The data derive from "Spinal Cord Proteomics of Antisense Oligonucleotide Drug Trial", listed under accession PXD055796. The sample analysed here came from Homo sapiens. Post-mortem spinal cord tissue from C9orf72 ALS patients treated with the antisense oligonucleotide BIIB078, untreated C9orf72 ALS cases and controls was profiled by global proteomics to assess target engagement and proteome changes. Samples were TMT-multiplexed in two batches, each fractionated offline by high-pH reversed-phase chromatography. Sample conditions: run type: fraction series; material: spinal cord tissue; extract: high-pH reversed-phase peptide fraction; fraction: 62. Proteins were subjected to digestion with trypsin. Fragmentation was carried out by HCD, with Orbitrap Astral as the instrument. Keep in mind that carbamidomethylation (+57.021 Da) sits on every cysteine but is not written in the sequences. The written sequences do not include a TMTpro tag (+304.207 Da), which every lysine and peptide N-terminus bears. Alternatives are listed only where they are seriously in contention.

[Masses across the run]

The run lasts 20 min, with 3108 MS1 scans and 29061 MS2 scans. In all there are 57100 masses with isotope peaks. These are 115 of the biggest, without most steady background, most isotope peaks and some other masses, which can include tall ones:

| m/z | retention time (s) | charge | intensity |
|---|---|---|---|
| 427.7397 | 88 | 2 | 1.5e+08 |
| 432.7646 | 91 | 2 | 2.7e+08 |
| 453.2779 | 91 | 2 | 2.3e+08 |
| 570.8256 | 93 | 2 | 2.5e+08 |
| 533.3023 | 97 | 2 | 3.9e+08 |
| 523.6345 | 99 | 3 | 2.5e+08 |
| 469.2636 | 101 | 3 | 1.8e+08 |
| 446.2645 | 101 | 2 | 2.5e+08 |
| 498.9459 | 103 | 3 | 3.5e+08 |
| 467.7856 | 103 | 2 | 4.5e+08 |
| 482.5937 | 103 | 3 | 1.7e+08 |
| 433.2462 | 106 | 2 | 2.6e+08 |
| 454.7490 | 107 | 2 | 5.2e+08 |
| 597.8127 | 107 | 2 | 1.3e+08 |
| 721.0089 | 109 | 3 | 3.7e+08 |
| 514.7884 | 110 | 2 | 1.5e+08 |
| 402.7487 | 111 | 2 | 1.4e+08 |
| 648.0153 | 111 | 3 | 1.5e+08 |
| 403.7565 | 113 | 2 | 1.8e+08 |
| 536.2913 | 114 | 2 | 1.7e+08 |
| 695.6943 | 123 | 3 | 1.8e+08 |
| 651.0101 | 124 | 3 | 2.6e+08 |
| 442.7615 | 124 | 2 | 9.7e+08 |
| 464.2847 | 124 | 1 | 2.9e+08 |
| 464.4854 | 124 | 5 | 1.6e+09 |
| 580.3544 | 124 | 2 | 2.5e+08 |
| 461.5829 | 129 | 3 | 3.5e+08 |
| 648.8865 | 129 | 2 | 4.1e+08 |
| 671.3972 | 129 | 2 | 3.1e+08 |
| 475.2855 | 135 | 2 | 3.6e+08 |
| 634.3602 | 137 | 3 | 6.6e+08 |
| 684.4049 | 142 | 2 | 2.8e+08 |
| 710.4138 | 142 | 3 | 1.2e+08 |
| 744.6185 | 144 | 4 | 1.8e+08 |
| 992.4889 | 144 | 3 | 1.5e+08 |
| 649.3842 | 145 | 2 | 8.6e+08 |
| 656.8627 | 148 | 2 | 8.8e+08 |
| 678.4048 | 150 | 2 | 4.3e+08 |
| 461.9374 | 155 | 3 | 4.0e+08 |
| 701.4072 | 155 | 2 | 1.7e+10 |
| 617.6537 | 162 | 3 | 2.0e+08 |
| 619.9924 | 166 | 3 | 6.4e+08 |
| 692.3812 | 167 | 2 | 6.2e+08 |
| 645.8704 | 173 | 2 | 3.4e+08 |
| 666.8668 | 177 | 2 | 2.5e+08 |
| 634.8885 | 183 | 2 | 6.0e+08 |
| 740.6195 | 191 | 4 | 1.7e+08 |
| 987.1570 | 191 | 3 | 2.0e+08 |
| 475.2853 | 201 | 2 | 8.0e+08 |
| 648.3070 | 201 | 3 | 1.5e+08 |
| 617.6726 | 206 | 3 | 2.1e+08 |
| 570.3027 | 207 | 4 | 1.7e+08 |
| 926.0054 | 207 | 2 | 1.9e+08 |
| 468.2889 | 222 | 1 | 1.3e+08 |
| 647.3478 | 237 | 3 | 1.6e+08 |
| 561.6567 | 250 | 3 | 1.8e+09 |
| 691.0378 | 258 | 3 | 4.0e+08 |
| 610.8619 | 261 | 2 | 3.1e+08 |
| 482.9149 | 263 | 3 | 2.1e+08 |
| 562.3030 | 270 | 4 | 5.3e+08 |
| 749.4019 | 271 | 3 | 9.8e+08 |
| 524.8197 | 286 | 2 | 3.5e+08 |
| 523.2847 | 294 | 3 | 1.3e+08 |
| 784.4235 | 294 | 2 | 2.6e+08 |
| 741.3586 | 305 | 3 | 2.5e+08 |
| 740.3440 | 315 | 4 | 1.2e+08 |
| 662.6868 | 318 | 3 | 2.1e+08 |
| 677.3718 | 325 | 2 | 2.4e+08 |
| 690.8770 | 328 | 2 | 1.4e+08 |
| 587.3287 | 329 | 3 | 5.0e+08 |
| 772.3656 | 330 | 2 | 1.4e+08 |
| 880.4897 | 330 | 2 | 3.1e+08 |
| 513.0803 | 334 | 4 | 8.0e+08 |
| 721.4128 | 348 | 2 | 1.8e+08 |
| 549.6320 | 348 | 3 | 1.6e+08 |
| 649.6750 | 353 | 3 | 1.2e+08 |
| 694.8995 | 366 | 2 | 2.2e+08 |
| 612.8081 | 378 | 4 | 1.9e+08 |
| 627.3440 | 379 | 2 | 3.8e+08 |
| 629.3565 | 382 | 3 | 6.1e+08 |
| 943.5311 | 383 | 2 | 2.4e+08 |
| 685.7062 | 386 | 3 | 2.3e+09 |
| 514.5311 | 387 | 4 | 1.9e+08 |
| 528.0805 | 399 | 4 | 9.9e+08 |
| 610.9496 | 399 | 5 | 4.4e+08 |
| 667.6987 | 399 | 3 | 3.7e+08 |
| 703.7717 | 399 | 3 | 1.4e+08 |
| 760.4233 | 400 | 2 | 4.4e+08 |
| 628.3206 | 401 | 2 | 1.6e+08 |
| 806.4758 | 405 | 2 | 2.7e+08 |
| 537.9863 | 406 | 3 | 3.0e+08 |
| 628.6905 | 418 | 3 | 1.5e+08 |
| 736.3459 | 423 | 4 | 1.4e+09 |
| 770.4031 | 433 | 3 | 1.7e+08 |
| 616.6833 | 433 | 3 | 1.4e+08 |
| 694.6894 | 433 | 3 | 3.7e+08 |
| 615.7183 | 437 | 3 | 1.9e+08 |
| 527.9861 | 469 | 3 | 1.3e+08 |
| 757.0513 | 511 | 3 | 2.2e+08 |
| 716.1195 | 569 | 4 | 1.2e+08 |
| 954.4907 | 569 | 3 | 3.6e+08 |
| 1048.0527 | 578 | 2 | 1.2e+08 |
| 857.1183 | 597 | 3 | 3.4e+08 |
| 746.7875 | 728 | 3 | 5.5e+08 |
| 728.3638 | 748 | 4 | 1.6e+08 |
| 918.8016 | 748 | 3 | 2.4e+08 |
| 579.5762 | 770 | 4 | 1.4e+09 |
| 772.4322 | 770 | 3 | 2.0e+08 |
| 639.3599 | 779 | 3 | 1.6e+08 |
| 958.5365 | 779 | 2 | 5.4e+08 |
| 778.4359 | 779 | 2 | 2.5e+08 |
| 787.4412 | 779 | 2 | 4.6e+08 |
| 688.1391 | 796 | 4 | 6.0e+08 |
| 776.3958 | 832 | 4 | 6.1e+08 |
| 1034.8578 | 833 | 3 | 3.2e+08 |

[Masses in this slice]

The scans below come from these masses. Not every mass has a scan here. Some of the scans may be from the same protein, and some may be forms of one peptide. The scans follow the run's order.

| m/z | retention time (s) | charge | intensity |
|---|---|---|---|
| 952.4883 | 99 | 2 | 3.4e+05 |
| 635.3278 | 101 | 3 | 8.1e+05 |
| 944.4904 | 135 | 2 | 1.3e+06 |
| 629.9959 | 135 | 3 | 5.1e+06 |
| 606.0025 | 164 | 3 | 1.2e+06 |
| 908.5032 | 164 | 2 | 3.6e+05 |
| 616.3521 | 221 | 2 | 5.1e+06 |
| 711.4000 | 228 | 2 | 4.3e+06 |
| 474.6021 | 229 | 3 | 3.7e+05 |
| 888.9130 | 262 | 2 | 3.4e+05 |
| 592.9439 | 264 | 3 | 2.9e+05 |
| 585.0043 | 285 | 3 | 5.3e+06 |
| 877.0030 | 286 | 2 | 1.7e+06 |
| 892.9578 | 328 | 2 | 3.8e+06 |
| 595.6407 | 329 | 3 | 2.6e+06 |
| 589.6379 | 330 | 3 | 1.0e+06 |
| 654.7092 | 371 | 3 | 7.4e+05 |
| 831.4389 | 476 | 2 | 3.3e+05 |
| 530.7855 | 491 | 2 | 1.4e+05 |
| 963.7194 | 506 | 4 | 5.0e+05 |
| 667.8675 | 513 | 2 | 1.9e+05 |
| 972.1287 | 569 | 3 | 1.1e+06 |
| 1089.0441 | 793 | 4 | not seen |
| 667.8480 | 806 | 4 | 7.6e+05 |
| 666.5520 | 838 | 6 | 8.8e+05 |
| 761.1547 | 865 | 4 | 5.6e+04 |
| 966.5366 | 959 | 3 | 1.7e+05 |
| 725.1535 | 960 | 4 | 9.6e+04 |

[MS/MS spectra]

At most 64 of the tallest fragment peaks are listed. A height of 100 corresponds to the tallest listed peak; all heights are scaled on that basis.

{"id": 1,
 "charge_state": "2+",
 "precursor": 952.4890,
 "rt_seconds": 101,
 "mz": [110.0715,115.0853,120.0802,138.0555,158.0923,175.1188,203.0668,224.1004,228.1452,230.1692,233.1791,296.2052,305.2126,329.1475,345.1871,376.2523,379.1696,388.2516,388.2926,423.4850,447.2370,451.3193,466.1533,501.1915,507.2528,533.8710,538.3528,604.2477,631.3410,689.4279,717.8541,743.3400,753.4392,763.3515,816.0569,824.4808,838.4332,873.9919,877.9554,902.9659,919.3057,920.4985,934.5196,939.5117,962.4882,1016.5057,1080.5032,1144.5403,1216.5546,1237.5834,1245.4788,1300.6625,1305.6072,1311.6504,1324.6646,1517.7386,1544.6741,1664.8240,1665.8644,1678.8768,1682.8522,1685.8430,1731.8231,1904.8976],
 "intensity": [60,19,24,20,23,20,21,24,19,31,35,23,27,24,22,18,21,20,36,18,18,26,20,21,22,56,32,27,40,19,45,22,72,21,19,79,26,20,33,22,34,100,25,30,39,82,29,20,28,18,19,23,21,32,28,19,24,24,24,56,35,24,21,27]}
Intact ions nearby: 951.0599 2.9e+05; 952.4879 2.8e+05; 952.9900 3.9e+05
Possible identities:
#1 M[Oxidation]QDGNVDASQSK (very high)
Source protein: Plasma membrane calcium-transporting ATPase 2 (ATP2B2, Q01814)
Marked peaks:
824.48 y5
753.44 y4
717.85 y11-H2O^2+
631.34 b3-CH4SO
538.35 y2
939.51 y6
1080.50 b7
1324.66 y10
305.21 whole tag
451.32 y1

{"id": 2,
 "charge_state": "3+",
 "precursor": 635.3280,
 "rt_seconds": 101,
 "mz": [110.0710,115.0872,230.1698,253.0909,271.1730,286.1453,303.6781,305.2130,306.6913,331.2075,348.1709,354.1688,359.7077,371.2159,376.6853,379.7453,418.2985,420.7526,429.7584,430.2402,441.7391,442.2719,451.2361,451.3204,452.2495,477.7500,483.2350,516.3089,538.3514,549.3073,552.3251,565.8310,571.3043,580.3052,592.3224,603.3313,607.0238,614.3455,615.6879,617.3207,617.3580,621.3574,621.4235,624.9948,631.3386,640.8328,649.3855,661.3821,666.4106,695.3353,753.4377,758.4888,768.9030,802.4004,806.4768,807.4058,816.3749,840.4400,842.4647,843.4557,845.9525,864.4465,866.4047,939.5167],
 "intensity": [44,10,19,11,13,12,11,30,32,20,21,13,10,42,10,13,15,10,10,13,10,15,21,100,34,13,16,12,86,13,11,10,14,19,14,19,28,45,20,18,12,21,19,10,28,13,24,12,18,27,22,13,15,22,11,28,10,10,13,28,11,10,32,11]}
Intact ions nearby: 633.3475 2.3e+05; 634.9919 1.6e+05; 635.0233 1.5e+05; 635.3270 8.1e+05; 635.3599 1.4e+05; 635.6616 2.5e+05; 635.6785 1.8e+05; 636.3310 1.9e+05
Same neutral mass as scan 1, at another charge and at about the same time. Shared peaks include scan 1's y1, y2 and y4.
Possible identities:
#1 M[Oxidation]QDGNVDASQSK (very high)
Source protein: Plasma membrane calcium-transporting ATPase 2 (ATP2B2, Q01814)
Marked peaks:
451.32 y1
538.35 y2
452.25 b1
866.40 b5
305.21 whole tag
631.34 b3-CH4SO
695.34 b3
649.39 y3-NH3
753.44 y4
802.40 b5-CH4SO
580.31 b2
666.41 y3
516.31 b2-CH4SO
806.48 y5-H2O

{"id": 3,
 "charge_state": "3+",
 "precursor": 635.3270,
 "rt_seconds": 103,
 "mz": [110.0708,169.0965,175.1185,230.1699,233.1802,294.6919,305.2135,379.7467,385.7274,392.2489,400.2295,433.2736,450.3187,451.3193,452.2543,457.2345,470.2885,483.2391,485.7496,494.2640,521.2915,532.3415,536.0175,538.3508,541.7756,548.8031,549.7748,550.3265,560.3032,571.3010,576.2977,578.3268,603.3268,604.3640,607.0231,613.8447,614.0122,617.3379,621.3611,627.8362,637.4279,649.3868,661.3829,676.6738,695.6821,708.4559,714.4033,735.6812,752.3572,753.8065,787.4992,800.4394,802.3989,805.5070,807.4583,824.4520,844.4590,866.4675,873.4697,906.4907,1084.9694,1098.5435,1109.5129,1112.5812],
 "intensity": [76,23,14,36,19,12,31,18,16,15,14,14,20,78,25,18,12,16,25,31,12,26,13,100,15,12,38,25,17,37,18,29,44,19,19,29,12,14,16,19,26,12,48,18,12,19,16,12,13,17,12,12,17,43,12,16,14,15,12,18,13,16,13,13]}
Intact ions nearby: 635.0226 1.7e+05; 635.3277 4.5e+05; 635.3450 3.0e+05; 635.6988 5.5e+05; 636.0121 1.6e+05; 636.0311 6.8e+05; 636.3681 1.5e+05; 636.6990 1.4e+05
The same precursor as scan 2 and at about the same time. The peaks in common include that scan's b1, y1 and y2.
Possible identities:
#1 M[Oxidation]QDGNVDASQSK (high)
Source protein: Plasma membrane calcium-transporting ATPase 2 (ATP2B2, Q01814)
Marked peaks:
538.35 y2
451.32 y1
305.21 whole tag
452.25 b1
802.40 b5-CH4SO
752.36 b4
807.46 y5-NH3
649.39 y3-NH3

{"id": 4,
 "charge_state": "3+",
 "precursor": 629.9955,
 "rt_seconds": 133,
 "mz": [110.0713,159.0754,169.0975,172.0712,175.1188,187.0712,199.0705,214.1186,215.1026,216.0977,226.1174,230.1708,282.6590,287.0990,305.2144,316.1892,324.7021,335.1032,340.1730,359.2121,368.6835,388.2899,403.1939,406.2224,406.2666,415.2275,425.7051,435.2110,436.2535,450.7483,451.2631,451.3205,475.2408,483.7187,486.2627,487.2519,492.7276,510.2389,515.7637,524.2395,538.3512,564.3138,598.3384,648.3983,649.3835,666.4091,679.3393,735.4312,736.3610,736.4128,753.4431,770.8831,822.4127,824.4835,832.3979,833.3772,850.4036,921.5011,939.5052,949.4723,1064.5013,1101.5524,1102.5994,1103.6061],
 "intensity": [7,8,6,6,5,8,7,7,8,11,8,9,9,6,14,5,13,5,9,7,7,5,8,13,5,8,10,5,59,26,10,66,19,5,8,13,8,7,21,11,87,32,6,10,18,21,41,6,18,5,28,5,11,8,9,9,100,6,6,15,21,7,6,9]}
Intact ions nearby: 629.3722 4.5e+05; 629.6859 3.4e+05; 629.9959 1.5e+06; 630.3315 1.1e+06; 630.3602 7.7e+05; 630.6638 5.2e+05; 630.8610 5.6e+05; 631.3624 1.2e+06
Relative to scan 3, this peptide measures about 15.99 Da lighter. Recurring here: scan 3's y1 and y2. Moved by the same mass: that scan's b1 to 436.25, b4 to 736.36.
Possible identities:
#1 MQDGNVDASQSK (very high)
Source protein: Plasma membrane calcium-transporting ATPase 2 (ATP2B2, Q01814)
Marked peaks:
850.40 b5
538.35 y2
451.32 y1
436.25 b1
679.34 b3
564.31 b2
753.44 y4
666.41 y3
1064.50 b7
649.38 y3-NH3
736.36 b4
949.47 b6
305.21 whole tag
324.70 y3-H2O^2+
216.10 int. SQ
822.41 a5
648.40 y3-H2O
832.40 b5-H2O
833.38 b5-NH3
159.08 int. AS
187.07 int. DA
824.48 y5
215.10 int. VD
214.12 int. NV
939.51 y6
735.43 y4-H2O
921.50 y6-H2O
172.07 int. GN
287.10 int. DGN
736.41 y4-NH3

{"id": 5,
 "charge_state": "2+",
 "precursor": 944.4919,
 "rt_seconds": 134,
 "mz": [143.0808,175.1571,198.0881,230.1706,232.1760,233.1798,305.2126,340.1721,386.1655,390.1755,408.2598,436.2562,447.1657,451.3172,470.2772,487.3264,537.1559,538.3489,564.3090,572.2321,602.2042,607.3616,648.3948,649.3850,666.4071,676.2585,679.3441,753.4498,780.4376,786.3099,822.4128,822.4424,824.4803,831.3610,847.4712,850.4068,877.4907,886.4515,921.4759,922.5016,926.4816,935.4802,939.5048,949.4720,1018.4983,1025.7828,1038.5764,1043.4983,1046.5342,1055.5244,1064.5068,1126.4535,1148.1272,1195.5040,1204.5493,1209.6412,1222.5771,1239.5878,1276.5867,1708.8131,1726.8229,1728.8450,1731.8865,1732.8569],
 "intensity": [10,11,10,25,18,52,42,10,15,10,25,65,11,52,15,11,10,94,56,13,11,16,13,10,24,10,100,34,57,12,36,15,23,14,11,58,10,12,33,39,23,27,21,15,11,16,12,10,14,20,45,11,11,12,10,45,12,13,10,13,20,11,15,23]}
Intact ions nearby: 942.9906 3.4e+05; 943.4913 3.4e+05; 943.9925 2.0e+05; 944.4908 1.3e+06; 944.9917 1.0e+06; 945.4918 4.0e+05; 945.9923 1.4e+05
Same neutral mass as scan 4, in a different charge state and at about the same time. Recurring here: scan 4's b6, b7, y1, y2, y3, y4, y5 and y6.
Possible identities:
#1 MQDGNVDASQSK (very high)
Source protein: Plasma membrane calcium-transporting ATPase 2 (ATP2B2, Q01814)
Marked peaks:
679.34 b3
538.35 y2
436.26 b1
850.41 b5
564.31 b2
451.32 y1
1064.51 b7
1209.64 y9
305.21 whole tag
822.41 a5
753.45 y4
921.48 a6
935.48 parent-H2O^2+
408.26 a1
666.41 y3
824.48 y5
939.50 y6
949.47 b6
386.17 int. DGNV
648.39 y3-H2O
1222.58 b9
1038.58 y7
1204.55 b9-H2O
649.39 y3-NH3

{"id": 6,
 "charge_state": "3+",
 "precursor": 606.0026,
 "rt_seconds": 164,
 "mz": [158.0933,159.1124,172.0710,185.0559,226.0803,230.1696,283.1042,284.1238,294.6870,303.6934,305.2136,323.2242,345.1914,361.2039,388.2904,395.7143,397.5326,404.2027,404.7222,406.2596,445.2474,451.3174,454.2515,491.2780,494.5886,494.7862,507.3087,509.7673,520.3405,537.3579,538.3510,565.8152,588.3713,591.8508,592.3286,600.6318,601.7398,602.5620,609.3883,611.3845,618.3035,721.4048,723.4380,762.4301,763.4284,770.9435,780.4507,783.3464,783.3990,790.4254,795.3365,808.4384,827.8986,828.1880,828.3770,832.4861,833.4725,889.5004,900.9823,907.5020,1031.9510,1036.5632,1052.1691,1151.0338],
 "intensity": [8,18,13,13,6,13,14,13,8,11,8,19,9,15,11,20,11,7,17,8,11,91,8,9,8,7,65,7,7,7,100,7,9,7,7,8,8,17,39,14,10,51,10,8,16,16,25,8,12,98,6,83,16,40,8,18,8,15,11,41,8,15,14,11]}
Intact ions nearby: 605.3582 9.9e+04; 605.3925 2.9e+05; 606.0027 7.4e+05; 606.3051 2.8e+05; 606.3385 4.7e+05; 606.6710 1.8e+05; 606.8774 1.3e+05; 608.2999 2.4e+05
Possible identities:
#1 TTVDSVEGNASK (very high)
Source protein: Girdin (CCDC88A, Q3V6T2)
Marked peaks:
538.35 y2
790.43 b5-H2O
451.32 y1
808.44 b5
507.31 b2
721.40 b4
907.50 b6
609.39 y3
780.45 y5
763.43 y5-NH3
889.50 b6-H2O
172.07 int. GN
723.44 y4
588.37 b3-H2O
305.21 whole tag
406.26 b1
520.34 y2-H2O

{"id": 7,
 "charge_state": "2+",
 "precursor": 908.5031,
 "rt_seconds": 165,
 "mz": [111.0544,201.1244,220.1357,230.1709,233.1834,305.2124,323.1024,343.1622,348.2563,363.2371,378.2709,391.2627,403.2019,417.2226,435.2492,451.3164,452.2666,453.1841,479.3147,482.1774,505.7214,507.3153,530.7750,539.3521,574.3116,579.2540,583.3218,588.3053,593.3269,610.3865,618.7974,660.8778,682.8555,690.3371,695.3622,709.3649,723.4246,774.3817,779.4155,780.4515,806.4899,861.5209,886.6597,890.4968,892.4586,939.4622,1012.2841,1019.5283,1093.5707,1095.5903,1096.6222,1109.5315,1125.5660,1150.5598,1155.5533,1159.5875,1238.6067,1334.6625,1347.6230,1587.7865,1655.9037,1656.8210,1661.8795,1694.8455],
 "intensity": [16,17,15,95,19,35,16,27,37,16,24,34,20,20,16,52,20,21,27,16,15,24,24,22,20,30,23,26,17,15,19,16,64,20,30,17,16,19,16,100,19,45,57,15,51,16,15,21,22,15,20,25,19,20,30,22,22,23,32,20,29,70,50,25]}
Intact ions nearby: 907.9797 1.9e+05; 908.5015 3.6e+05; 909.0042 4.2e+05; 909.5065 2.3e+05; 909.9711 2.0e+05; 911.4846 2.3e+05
Same neutral mass as scan 6, in a different charge state and at about the same time. Shared peaks include that scan's b2, y1, y4 and y5.
Possible identities:
#1 TTVDSVEGNASK (high)
Source protein: Girdin (CCDC88A, Q3V6T2)
Marked peaks:
780.45 y5
451.32 y1
892.46 y6-NH3
305.21 whole tag
479.31 a2
507.32 b2
378.27 a1
1093.57 b8
723.42 y4
1095.59 y8

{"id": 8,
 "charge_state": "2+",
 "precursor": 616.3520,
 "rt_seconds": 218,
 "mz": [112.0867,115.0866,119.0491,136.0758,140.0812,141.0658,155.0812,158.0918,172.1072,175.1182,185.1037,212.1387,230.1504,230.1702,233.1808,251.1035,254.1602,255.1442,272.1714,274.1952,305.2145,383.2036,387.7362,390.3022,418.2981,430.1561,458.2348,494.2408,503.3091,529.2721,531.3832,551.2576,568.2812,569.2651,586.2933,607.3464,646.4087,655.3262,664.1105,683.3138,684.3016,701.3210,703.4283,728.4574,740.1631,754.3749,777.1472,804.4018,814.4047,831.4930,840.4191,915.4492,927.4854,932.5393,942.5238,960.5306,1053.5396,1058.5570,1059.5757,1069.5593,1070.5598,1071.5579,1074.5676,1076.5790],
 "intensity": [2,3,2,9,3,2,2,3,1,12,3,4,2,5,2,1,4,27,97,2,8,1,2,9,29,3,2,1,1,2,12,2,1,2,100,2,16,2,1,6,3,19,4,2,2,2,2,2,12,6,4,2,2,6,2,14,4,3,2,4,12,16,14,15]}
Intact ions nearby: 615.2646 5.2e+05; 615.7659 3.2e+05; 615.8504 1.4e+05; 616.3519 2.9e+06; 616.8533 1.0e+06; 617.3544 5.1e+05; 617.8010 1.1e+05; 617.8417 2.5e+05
Possible identities:
#1 ILN[Deamidated]GAGEPR (very high)
Source protein: Plasma membrane calcium-transporting ATPase 2 (ATP2B2, Q01814)
Marked peaks:
586.29 y6
272.17 y2
418.30 b1
255.14 y2-NH3
701.32 y7
646.41 b3
960.53 b7
814.40 y8
175.12 y1
531.38 b2
390.30 a1
305.21 whole tag
831.49 b6
932.54 a7
683.31 y7-H2O
703.43 b4
254.16 y2-H2O
158.09 y1-NH3
569.27 y6-NH3
607.35 parent-H2O^2+
112.09 Imm-R-NH3
529.27 y5
942.52 b7-H2O
458.23 y4
568.28 y6-H2O
383.20 y3-H2O

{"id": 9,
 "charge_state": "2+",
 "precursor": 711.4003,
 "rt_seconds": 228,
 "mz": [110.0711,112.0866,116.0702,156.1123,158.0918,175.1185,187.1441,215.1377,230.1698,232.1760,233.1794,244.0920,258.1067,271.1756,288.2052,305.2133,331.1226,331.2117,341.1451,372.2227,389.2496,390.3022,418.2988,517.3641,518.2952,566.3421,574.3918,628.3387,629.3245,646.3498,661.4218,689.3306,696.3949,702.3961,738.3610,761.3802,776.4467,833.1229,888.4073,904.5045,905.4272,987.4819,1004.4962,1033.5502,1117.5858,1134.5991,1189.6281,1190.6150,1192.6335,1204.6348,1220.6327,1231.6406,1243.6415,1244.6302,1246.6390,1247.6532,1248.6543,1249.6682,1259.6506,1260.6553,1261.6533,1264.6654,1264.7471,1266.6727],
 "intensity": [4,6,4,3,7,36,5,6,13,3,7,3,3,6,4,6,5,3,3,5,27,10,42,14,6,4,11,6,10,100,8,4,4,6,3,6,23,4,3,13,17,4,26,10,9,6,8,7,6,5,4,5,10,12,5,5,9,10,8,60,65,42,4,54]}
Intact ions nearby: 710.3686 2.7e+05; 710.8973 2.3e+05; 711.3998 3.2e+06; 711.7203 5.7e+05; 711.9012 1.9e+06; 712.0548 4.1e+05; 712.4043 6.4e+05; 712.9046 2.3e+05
Possible identities:
#1 LVGSDQETLR (very high)
Source protein: Mitochondrial adenyl nucleotide antiporter SLC25A25 (SLC25A25, Q6KCM7)
Marked peaks:
646.35 y5
418.30 b1
175.12 y1
389.25 y3
1004.50 y9
776.45 b5
905.43 y8
517.36 b2
904.50 b6
574.39 b3
629.32 y5-NH3
1033.55 b7
390.30 a1
1117.59 b8-NH3
661.42 b4
158.09 y1-NH3
1134.60 b8
305.21 whole tag
518.30 y4
271.18 y2-NH3
628.34 y5-H2O
112.09 Imm-R-NH3
702.40 parent-H2O^2+
215.14 int. TL
761.38 y6
187.14 int. TL-CO
372.22 y3-NH3
331.12 int. SDQ
288.21 y2
987.48 y9-NH3
258.11 int. QE
888.41 y8-NH3
244.09 int. DQ

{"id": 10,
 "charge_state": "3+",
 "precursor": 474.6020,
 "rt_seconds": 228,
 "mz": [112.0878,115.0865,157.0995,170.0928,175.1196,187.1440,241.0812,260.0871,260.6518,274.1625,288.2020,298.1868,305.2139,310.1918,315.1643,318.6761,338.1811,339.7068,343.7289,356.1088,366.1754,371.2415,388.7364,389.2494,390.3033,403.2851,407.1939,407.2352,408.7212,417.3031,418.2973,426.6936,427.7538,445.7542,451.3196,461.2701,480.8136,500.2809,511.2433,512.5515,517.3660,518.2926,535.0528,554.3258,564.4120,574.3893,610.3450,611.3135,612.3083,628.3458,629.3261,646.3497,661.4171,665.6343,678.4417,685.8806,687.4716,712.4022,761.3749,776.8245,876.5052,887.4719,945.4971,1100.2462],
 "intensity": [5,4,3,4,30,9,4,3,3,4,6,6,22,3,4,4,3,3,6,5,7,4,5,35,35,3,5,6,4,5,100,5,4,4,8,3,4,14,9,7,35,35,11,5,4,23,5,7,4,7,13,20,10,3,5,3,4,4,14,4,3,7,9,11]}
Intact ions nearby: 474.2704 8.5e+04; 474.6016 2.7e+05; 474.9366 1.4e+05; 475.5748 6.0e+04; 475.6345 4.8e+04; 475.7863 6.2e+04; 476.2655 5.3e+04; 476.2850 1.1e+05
The same neutral mass as scan 9, at another charge and at about the same time. Recurring here: that scan's b3, b4, y1, y2, y3, y4, y5 and y6.
Possible identities:
#1 LVGSDQETLR (very high)
Source protein: Mitochondrial adenyl nucleotide antiporter SLC25A25 (SLC25A25, Q6KCM7)
Marked peaks:
418.30 b1
517.37 b2
518.29 y4
390.30 a1
389.25 y3
175.12 y1
574.39 b3
305.21 whole tag
646.35 y5
500.28 y4-H2O
761.37 y6
629.33 y5-NH3
661.42 b4
628.35 y5-H2O
887.47 b6-NH3
288.20 y2
112.09 Imm-R-NH3
315.16 y5-NH3^2+
371.24 y3-H2O
260.09 int. GSD

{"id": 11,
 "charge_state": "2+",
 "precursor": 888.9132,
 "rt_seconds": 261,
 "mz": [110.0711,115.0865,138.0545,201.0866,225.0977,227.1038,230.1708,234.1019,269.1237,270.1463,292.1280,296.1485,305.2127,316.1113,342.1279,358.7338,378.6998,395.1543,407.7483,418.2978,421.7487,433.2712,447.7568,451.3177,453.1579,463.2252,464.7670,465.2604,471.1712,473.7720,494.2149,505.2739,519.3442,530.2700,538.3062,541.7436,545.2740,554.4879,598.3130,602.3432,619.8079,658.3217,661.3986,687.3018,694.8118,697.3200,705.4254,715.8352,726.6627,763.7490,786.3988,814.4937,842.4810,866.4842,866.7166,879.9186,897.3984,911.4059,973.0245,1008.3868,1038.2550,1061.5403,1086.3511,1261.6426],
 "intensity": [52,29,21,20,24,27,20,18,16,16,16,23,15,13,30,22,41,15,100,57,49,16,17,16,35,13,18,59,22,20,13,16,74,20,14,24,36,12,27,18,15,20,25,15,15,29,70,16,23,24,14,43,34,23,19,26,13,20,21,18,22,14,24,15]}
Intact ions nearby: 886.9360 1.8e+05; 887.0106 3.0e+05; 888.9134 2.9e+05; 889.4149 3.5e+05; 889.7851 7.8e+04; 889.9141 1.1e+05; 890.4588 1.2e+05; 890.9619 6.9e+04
Possible identities:
#1 LTWHSCPEDEAQ (very high)
Source protein: Chromobox protein homolog 3 (CBX3, Q13185)
Marked peaks:
519.34 b2
705.43 b3
418.30 b1
110.07 Imm-H
545.27 b6^2+
842.48 b4
342.13 int. PED
471.17 int. PEDE
201.09 y2-NH3
658.32 b8^2+
715.84 b9^2+
305.21 whole tag
316.11 int. DEA

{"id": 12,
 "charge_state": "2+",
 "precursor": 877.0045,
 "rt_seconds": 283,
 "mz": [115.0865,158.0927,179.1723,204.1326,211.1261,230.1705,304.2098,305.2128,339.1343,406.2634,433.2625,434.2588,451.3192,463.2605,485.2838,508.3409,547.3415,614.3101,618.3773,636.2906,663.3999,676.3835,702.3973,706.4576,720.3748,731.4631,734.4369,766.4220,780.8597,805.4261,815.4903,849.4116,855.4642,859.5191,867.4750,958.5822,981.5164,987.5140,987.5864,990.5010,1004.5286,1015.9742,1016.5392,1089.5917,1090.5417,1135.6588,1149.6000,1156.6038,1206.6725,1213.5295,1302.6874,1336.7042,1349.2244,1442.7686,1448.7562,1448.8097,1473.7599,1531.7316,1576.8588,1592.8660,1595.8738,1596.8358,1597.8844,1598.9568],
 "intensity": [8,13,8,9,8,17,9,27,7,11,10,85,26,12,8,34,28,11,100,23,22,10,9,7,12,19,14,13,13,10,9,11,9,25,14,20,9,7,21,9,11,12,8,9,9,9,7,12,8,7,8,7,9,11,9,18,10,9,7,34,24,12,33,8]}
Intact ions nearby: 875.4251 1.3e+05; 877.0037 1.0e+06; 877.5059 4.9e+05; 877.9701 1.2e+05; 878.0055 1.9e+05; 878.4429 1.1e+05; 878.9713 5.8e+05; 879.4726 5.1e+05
Possible identities:
#1 ELALQQEEGK (very high)
Source protein: Mitochondrial chaperone BCS1 (BCS1L, Q9Y276)
Marked peaks:
618.38 b3
434.26 b1
508.34 y2
547.34 b2
305.21 whole tag
451.32 y1
859.52 b5
987.59 b6
731.46 b4
766.42 y4
406.26 a1
1004.53 y6-H2O
1302.69 b9
1206.67 y8

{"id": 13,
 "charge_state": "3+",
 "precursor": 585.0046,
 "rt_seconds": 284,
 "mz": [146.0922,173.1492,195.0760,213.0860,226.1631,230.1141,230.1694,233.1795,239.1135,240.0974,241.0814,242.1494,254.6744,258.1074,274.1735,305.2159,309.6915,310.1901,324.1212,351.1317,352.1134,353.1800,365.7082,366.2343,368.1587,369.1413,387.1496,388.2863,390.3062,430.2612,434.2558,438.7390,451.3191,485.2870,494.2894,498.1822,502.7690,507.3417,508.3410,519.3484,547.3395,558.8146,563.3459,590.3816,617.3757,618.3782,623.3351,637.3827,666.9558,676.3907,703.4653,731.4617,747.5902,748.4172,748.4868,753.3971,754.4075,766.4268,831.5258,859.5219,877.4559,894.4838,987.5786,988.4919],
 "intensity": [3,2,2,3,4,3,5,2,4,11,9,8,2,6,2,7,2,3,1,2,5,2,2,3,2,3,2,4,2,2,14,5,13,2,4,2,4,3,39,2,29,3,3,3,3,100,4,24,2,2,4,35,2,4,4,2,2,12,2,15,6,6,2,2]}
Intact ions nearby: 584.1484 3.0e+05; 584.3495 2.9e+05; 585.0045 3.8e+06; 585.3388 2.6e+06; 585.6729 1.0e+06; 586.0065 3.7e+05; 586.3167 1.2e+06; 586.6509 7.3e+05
Same neutral mass as scan 12, at another charge and at about the same time. The peaks in common include that scan's b2, b3, b4, b5, b6, y1, y2 and y4.
Possible identities:
#1 ELALQQEEGK (very high)
Source protein: Mitochondrial chaperone BCS1 (BCS1L, Q9Y276)
Marked peaks:
618.38 b3
508.34 y2
731.46 b4
547.34 b2
637.38 y3
859.52 b5
434.26 b1
451.32 y1
766.43 y4
240.10 int. QE-H2O
242.15 int. LQ
305.22 whole tag
877.46 y5-NH3
258.11 int. QE
894.48 y5
438.74 y5-H2O^2+
502.77 y6-H2O^2+
703.47 a4
226.16 y1^2+
748.42 y4-H2O
230.11 int. QE-CO
310.19 y3-H2O^2+
590.38 a3
369.14 int. QEE-H2O
254.67 y2^2+
387.15 int. QEE
831.53 a5
987.58 b6
519.35 a2

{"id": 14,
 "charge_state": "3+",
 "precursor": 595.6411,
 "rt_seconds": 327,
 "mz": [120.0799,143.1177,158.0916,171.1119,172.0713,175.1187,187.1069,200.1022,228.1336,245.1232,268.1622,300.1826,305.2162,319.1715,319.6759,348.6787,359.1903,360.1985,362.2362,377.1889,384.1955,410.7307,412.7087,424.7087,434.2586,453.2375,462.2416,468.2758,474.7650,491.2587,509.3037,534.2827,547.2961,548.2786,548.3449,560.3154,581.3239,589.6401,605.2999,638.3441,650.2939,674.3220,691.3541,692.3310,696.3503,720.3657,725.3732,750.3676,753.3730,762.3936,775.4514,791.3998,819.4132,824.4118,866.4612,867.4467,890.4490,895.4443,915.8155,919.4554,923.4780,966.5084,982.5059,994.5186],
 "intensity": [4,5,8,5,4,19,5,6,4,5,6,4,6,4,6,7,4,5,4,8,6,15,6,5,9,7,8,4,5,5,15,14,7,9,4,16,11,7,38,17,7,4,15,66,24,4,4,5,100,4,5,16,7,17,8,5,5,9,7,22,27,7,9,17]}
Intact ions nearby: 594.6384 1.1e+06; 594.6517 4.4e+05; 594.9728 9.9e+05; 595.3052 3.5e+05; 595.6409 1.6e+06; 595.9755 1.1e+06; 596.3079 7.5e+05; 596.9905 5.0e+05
Possible identities:
#1 EFDGIGAVSGGGATSR (very high)
Source protein: Galactocerebrosidase (GALC, P54803)
Marked peaks:
753.37 b4
692.33 y8
605.30 y7
923.48 b6
696.35 b3
919.46 y11
175.12 y1
994.52 b7
791.40 y9
581.32 b2
548.28 y6
434.26 b1
866.46 b5
158.09 y1-NH3
589.64 parent-H2O^3+
305.22 whole tag
491.26 y5
187.11 int. VS
143.12 int. GI-CO
245.12 y2-NH3
171.11 int. GI
120.08 Imm-F
228.13 int. GIG
172.07 int. GGG
674.32 y8-H2O
725.37 a4

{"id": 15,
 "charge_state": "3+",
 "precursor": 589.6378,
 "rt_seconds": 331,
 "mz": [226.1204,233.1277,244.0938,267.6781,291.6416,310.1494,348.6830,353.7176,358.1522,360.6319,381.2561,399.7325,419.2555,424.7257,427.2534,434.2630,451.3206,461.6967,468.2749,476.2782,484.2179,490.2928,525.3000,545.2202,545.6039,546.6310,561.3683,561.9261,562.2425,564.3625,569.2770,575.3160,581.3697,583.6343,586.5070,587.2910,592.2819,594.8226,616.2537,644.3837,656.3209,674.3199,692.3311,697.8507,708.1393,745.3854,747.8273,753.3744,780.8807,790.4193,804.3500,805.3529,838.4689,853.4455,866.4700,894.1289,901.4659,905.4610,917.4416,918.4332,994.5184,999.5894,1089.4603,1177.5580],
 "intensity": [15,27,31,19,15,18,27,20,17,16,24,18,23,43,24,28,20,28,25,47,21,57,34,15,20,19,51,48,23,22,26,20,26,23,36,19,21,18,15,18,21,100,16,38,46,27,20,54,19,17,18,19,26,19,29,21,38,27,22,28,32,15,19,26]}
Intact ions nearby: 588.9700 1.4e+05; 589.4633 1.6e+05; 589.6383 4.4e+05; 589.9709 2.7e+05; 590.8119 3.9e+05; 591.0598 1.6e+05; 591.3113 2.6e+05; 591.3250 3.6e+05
Possible identities:
#1 EFDGIGAVSGGGAT[Dehydrated]SR (very low)
#2 EFDGIGAVSGGGATS[Dehydrated]R (very low)
Source protein: Galactocerebrosidase (GALC, P54803), if the peptide is right
Marked peaks under the best match:
674.32 y8
753.37 b4
901.47 y11
994.52 b7
866.47 b5
434.26 b1
905.46 b6-H2O
838.47 a5
569.28 y7-H2O
583.63 parent-H2O^3+
656.32 y8-H2O
587.29 y7

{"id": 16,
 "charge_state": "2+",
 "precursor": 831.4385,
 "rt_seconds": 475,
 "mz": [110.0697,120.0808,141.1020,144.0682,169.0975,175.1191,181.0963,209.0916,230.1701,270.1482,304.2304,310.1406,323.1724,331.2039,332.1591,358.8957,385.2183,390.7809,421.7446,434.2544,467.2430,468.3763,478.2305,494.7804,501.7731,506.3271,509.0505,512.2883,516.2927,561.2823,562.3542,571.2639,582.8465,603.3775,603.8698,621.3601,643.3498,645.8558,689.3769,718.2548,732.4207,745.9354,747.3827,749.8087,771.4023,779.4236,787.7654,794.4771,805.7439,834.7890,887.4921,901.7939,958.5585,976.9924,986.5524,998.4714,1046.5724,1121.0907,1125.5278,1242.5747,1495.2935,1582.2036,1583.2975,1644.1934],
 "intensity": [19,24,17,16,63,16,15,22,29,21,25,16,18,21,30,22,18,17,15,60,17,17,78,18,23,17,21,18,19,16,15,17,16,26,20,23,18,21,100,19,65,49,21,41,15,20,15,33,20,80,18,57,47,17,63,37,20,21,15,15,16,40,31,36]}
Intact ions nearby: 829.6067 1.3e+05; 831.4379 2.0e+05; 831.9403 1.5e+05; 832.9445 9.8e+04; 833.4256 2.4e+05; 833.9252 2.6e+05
Possible identities:
#1 EPSAPSIPTPAYQ (low)
Source protein: Programmed cell death 6-interacting protein (PDCD6IP, Q8WUM4), if the peptide is right
Marked peaks:
689.38 b4
478.23 y4
986.55 b7
434.25 b1
958.56 a7
310.14 y2
771.40 y7-H2O

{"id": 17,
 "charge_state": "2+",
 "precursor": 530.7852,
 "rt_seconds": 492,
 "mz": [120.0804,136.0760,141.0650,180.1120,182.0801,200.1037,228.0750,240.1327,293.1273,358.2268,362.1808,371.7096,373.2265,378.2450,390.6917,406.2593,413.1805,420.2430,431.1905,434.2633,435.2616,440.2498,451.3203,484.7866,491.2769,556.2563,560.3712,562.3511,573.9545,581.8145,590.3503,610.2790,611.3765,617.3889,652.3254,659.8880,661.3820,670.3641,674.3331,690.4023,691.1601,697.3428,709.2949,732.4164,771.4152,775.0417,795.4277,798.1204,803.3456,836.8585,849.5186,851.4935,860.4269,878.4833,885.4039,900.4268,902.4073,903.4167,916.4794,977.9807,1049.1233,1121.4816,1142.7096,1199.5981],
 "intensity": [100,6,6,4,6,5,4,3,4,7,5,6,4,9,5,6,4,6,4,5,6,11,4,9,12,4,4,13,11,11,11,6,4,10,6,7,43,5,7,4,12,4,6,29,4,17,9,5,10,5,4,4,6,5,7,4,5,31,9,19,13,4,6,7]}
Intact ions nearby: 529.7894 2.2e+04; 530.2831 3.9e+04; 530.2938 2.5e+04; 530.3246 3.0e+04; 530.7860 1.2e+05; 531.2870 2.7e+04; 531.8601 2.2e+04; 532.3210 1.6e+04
Possible identities:
#1 EGVAAFY (high)
Source protein: Mitochondrial adenyl nucleotide antiporter SLC25A25 (SLC25A25, Q6KCM7)
Marked peaks:
120.08 Imm-F
661.38 b4
732.42 b5
562.35 a3
491.28 b2
590.35 b3
136.08 Imm-Y
406.26 a1
182.08 y1
434.26 b1

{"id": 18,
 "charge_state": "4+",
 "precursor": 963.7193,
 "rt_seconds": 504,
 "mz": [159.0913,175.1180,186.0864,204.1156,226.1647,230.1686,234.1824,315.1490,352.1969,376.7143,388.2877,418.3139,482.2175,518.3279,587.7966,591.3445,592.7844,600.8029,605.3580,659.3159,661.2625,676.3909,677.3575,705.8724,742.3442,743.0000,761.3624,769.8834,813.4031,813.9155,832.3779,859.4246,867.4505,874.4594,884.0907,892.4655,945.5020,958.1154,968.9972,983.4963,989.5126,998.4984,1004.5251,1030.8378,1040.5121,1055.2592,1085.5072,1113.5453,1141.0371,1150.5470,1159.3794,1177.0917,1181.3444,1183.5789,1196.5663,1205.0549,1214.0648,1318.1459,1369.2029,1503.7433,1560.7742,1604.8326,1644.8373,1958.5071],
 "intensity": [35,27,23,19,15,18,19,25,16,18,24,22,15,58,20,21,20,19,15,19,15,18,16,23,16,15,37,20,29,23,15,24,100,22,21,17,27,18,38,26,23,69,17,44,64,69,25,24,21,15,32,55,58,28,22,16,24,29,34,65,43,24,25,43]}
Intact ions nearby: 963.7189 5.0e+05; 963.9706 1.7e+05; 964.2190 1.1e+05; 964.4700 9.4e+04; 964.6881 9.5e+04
Possible identities:
#1 GGVYADMWQLQQGQEETSEDTKPQTMER via the M+1 peak (high)
Source protein: ATP-binding cassette sub-family B member 6 (ABCB6, Q9NP58)
Marked peaks:
867.45 b6
998.50 b7
518.33 b3
761.36 y6
159.09 Imm-W
813.40 y11^2+
175.12 y1
1085.51 y16^2+
1141.04 y17-NH3^2+
769.88 y10^2+
1205.05 y18-NH3^2+

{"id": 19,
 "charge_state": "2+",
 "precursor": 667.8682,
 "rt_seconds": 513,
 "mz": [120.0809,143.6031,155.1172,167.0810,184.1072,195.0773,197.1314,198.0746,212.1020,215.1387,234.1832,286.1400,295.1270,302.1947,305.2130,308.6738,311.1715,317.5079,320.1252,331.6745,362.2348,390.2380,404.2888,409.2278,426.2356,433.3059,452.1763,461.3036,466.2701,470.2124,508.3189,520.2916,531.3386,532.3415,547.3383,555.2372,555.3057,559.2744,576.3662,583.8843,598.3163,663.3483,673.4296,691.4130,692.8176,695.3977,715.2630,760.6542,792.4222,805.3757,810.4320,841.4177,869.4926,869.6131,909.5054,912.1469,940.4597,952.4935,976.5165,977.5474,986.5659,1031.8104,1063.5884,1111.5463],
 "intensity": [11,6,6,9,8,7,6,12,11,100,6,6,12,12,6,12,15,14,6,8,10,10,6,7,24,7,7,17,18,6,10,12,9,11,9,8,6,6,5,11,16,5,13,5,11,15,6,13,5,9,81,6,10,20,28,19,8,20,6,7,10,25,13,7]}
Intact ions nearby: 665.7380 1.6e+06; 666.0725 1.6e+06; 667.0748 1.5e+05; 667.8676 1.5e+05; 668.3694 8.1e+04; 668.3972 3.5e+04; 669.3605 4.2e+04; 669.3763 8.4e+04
Possible identities:
#1 GVAYDVPNPV (very high)
Source protein: Lanosterol 14-alpha demethylase (CYP51A1, Q16850)
Marked peaks:
215.14 y2
810.43 b5
909.51 b6
426.24 y4
461.30 b2
695.40 b4
311.17 y3-H2O
532.34 b3
362.23 b1
433.31 a2
305.21 whole tag
792.42 b5-H2O

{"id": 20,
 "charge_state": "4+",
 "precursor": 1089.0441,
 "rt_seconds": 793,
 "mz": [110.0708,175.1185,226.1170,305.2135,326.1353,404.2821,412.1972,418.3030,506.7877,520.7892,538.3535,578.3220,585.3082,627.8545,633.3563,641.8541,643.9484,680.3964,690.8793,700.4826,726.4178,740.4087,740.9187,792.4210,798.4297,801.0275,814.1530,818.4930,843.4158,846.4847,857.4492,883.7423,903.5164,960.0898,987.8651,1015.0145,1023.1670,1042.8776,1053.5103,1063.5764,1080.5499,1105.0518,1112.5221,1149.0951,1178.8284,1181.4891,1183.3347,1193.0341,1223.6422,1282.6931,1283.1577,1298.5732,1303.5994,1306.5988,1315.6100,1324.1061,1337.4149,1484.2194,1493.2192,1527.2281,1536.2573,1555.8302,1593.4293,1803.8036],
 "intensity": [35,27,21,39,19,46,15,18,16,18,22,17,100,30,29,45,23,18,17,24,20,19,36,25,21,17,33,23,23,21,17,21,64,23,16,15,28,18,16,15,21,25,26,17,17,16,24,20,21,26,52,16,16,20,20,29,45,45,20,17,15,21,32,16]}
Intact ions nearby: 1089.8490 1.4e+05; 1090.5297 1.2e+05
Possible identities:
#1 ELDALGHELPVLAPQWEGYDELQTDGN[Deamidated]RSSHSRLGR via the M+2 peak (low)
Source protein: BH3-interacting domain death agonist (BID, P55957), if the peptide is right
Marked peaks:
585.31 b8^2+
903.52 b6
641.85 b9^2+
305.21 whole tag
110.07 Imm-H
175.12 y1
1282.69 b9
818.49 a5
846.48 b5
520.79 b7^2+
412.20 int. PQW

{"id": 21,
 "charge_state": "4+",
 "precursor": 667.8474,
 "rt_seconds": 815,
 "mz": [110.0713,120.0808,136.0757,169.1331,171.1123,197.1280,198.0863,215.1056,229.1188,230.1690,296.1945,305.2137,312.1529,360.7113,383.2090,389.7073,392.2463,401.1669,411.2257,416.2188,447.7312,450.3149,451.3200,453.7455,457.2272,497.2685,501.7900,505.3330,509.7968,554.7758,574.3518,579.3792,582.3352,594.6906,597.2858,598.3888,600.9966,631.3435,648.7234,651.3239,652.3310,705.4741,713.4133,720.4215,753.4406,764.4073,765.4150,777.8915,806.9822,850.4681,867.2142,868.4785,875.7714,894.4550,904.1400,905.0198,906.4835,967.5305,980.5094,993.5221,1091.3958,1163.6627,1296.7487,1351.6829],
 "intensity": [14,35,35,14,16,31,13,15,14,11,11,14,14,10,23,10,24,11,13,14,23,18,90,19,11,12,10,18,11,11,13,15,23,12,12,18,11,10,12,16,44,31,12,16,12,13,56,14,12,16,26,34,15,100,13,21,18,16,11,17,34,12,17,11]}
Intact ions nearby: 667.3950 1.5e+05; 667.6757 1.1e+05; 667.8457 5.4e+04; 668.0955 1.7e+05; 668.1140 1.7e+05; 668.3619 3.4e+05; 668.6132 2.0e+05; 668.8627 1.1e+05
Possible identities:
#1 SLSQEGVAVEIMDYEDFK (high)
Source protein: DNA dC->dU-editing enzyme APOBEC-3C (APOBEC3C, Q9NRW3)
Marked peaks:
451.32 y1
136.08 Imm-Y
120.08 Imm-F
392.25 b1
906.48 b6
505.33 b2
598.39 y2
720.42 b4
305.21 whole tag
574.35 b3-H2O
713.41 y3

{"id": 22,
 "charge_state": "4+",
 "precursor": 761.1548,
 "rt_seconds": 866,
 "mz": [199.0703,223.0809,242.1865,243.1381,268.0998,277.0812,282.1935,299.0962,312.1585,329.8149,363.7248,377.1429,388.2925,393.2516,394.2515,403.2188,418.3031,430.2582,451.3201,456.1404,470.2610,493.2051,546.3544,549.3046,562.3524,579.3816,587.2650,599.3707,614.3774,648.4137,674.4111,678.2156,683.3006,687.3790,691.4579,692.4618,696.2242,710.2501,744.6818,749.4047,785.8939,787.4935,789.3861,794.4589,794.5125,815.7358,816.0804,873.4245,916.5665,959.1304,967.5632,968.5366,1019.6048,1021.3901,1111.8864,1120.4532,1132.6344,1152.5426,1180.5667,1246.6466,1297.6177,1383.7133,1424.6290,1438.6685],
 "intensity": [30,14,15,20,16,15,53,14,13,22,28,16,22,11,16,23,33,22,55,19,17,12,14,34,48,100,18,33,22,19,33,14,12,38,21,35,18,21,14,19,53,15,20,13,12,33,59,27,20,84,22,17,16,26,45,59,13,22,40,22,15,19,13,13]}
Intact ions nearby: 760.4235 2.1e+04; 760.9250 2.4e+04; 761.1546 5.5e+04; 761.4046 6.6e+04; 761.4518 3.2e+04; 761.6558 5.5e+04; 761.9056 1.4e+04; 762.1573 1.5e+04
Possible identities:
#1 IQQLESELQDLEM[Oxidation]ENQTLQK (high)
Source protein: Girdin (CCDC88A, Q3V6T2)
Marked peaks:
579.38 y2
451.32 y1
562.35 y2-NH3
692.46 y3
418.30 b1
674.41 b3
470.26 int. LQDL
787.49 b4
546.35 b2
1132.63 b7

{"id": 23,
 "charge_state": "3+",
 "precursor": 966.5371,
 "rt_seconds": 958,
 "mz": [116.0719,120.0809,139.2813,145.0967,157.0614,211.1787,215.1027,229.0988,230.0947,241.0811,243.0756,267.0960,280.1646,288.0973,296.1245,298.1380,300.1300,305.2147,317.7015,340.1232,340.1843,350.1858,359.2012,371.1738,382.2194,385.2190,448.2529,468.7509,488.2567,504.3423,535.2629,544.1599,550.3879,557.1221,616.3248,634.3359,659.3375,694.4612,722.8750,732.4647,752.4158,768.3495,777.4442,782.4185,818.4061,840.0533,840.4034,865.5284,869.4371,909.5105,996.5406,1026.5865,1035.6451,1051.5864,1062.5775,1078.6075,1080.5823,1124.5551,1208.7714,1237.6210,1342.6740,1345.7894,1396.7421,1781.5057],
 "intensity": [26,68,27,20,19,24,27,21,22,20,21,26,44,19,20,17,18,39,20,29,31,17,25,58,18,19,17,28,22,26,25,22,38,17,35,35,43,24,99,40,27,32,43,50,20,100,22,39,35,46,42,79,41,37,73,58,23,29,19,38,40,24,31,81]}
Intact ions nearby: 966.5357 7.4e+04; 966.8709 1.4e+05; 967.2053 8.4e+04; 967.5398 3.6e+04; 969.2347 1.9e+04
Possible identities:
#1 DDVFLSVPCILGQNGISDLVK (high)
Source protein: L-lactate dehydrogenase A chain (LDHA, P00338)
Marked peaks:
1062.58 b7-H2O
120.08 Imm-F
909.51 y14^2+
1035.65 y7
865.53 y5
305.21 whole tag
550.39 y2
616.32 b3-H2O
634.34 b3
535.26 b2
1080.58 b7

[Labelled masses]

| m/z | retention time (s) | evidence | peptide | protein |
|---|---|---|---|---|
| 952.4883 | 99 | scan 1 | M[Oxidation]QDGNVDASQSK | ATP2B2 |
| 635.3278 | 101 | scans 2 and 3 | M[Oxidation]QDGNVDASQSK | ATP2B2 |
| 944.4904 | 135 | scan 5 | MQDGNVDASQSK | ATP2B2 |
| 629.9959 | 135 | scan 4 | MQDGNVDASQSK | ATP2B2 |
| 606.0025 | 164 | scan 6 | TTVDSVEGNASK | CCDC88A |
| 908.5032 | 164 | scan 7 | TTVDSVEGNASK | CCDC88A |
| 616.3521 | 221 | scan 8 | ILN[Deamidated]GAGEPR | ATP2B2 |
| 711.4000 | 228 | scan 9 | LVGSDQETLR | SLC25A25 |
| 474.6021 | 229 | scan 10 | LVGSDQETLR | SLC25A25 |
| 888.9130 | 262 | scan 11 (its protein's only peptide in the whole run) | LTWHSCPEDEAQ | CBX3 (rests on one peptide) |
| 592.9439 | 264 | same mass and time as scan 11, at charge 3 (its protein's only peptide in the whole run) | LTWHSCPEDEAQ | CBX3 (rests on one peptide) |
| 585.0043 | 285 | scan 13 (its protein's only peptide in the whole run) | ELALQQEEGK | BCS1L (rests on one peptide) |
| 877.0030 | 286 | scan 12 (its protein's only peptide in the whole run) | ELALQQEEGK | BCS1L (rests on one peptide) |
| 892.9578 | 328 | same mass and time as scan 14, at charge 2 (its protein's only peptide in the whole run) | EFDGIGAVSGGGATSR | GALC (rests on one peptide) |
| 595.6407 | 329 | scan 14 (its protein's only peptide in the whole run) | EFDGIGAVSGGGATSR | GALC (rests on one peptide) |
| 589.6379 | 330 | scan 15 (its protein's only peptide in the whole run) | EFDGIGAVSGGGAT[Dehydrated]SR (only a guess) | GALC, if the peptide is right (rests on one peptide) |
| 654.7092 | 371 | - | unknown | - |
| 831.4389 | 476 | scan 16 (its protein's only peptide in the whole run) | EPSAPSIPTPAYQ (only a guess) | PDCD6IP, if the peptide is right (rests on one peptide) |
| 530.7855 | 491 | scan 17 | EGVAAFY | SLC25A25 |
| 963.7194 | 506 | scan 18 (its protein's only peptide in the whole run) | GGVYADMWQLQQGQEETSEDTKPQTMER via the M+1 peak | ABCB6 (rests on one peptide) |
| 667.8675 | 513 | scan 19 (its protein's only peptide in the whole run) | GVAYDVPNPV | CYP51A1 (rests on one peptide) |
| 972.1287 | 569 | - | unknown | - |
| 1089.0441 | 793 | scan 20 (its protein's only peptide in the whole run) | ELDALGHELPVLAPQWEGYDELQTDGN[Deamidated]RSSHSRLGR via the M+2 peak (uncertain) | BID, if the peptide is right (rests on one peptide) |
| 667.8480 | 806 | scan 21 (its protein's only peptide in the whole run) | SLSQEGVAVEIMDYEDFK | APOBEC3C (rests on one peptide) |
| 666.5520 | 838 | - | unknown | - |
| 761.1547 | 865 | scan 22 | IQQLESELQDLEM[Oxidation]ENQTLQK | CCDC88A |
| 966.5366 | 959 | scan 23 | DDVFLSVPCILGQNGISDLVK | LDHA |
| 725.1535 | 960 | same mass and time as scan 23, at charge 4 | DDVFLSVPCILGQNGISDLVK | LDHA |

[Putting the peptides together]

- Scans 1, 2, 3, 4, 5 and 8: 2 peptides of Plasma membrane calcium-transporting ATPase 2 (ATP2B2, Q01814). These scans cover residues 336-347 and 638-646 of its 1243 residues.
- Scans 6, 7 and 22: 2 peptides of Girdin (CCDC88A, Q3V6T2). These scans cover residues 481-492 and 779-798 of its 1871 residues.
- Scans 9, 10 and 17: 2 peptides of Mitochondrial adenyl nucleotide antiporter SLC25A25 (SLC25A25, Q6KCM7). These scans cover residues 270-279 and 330-336 of its 469 residues.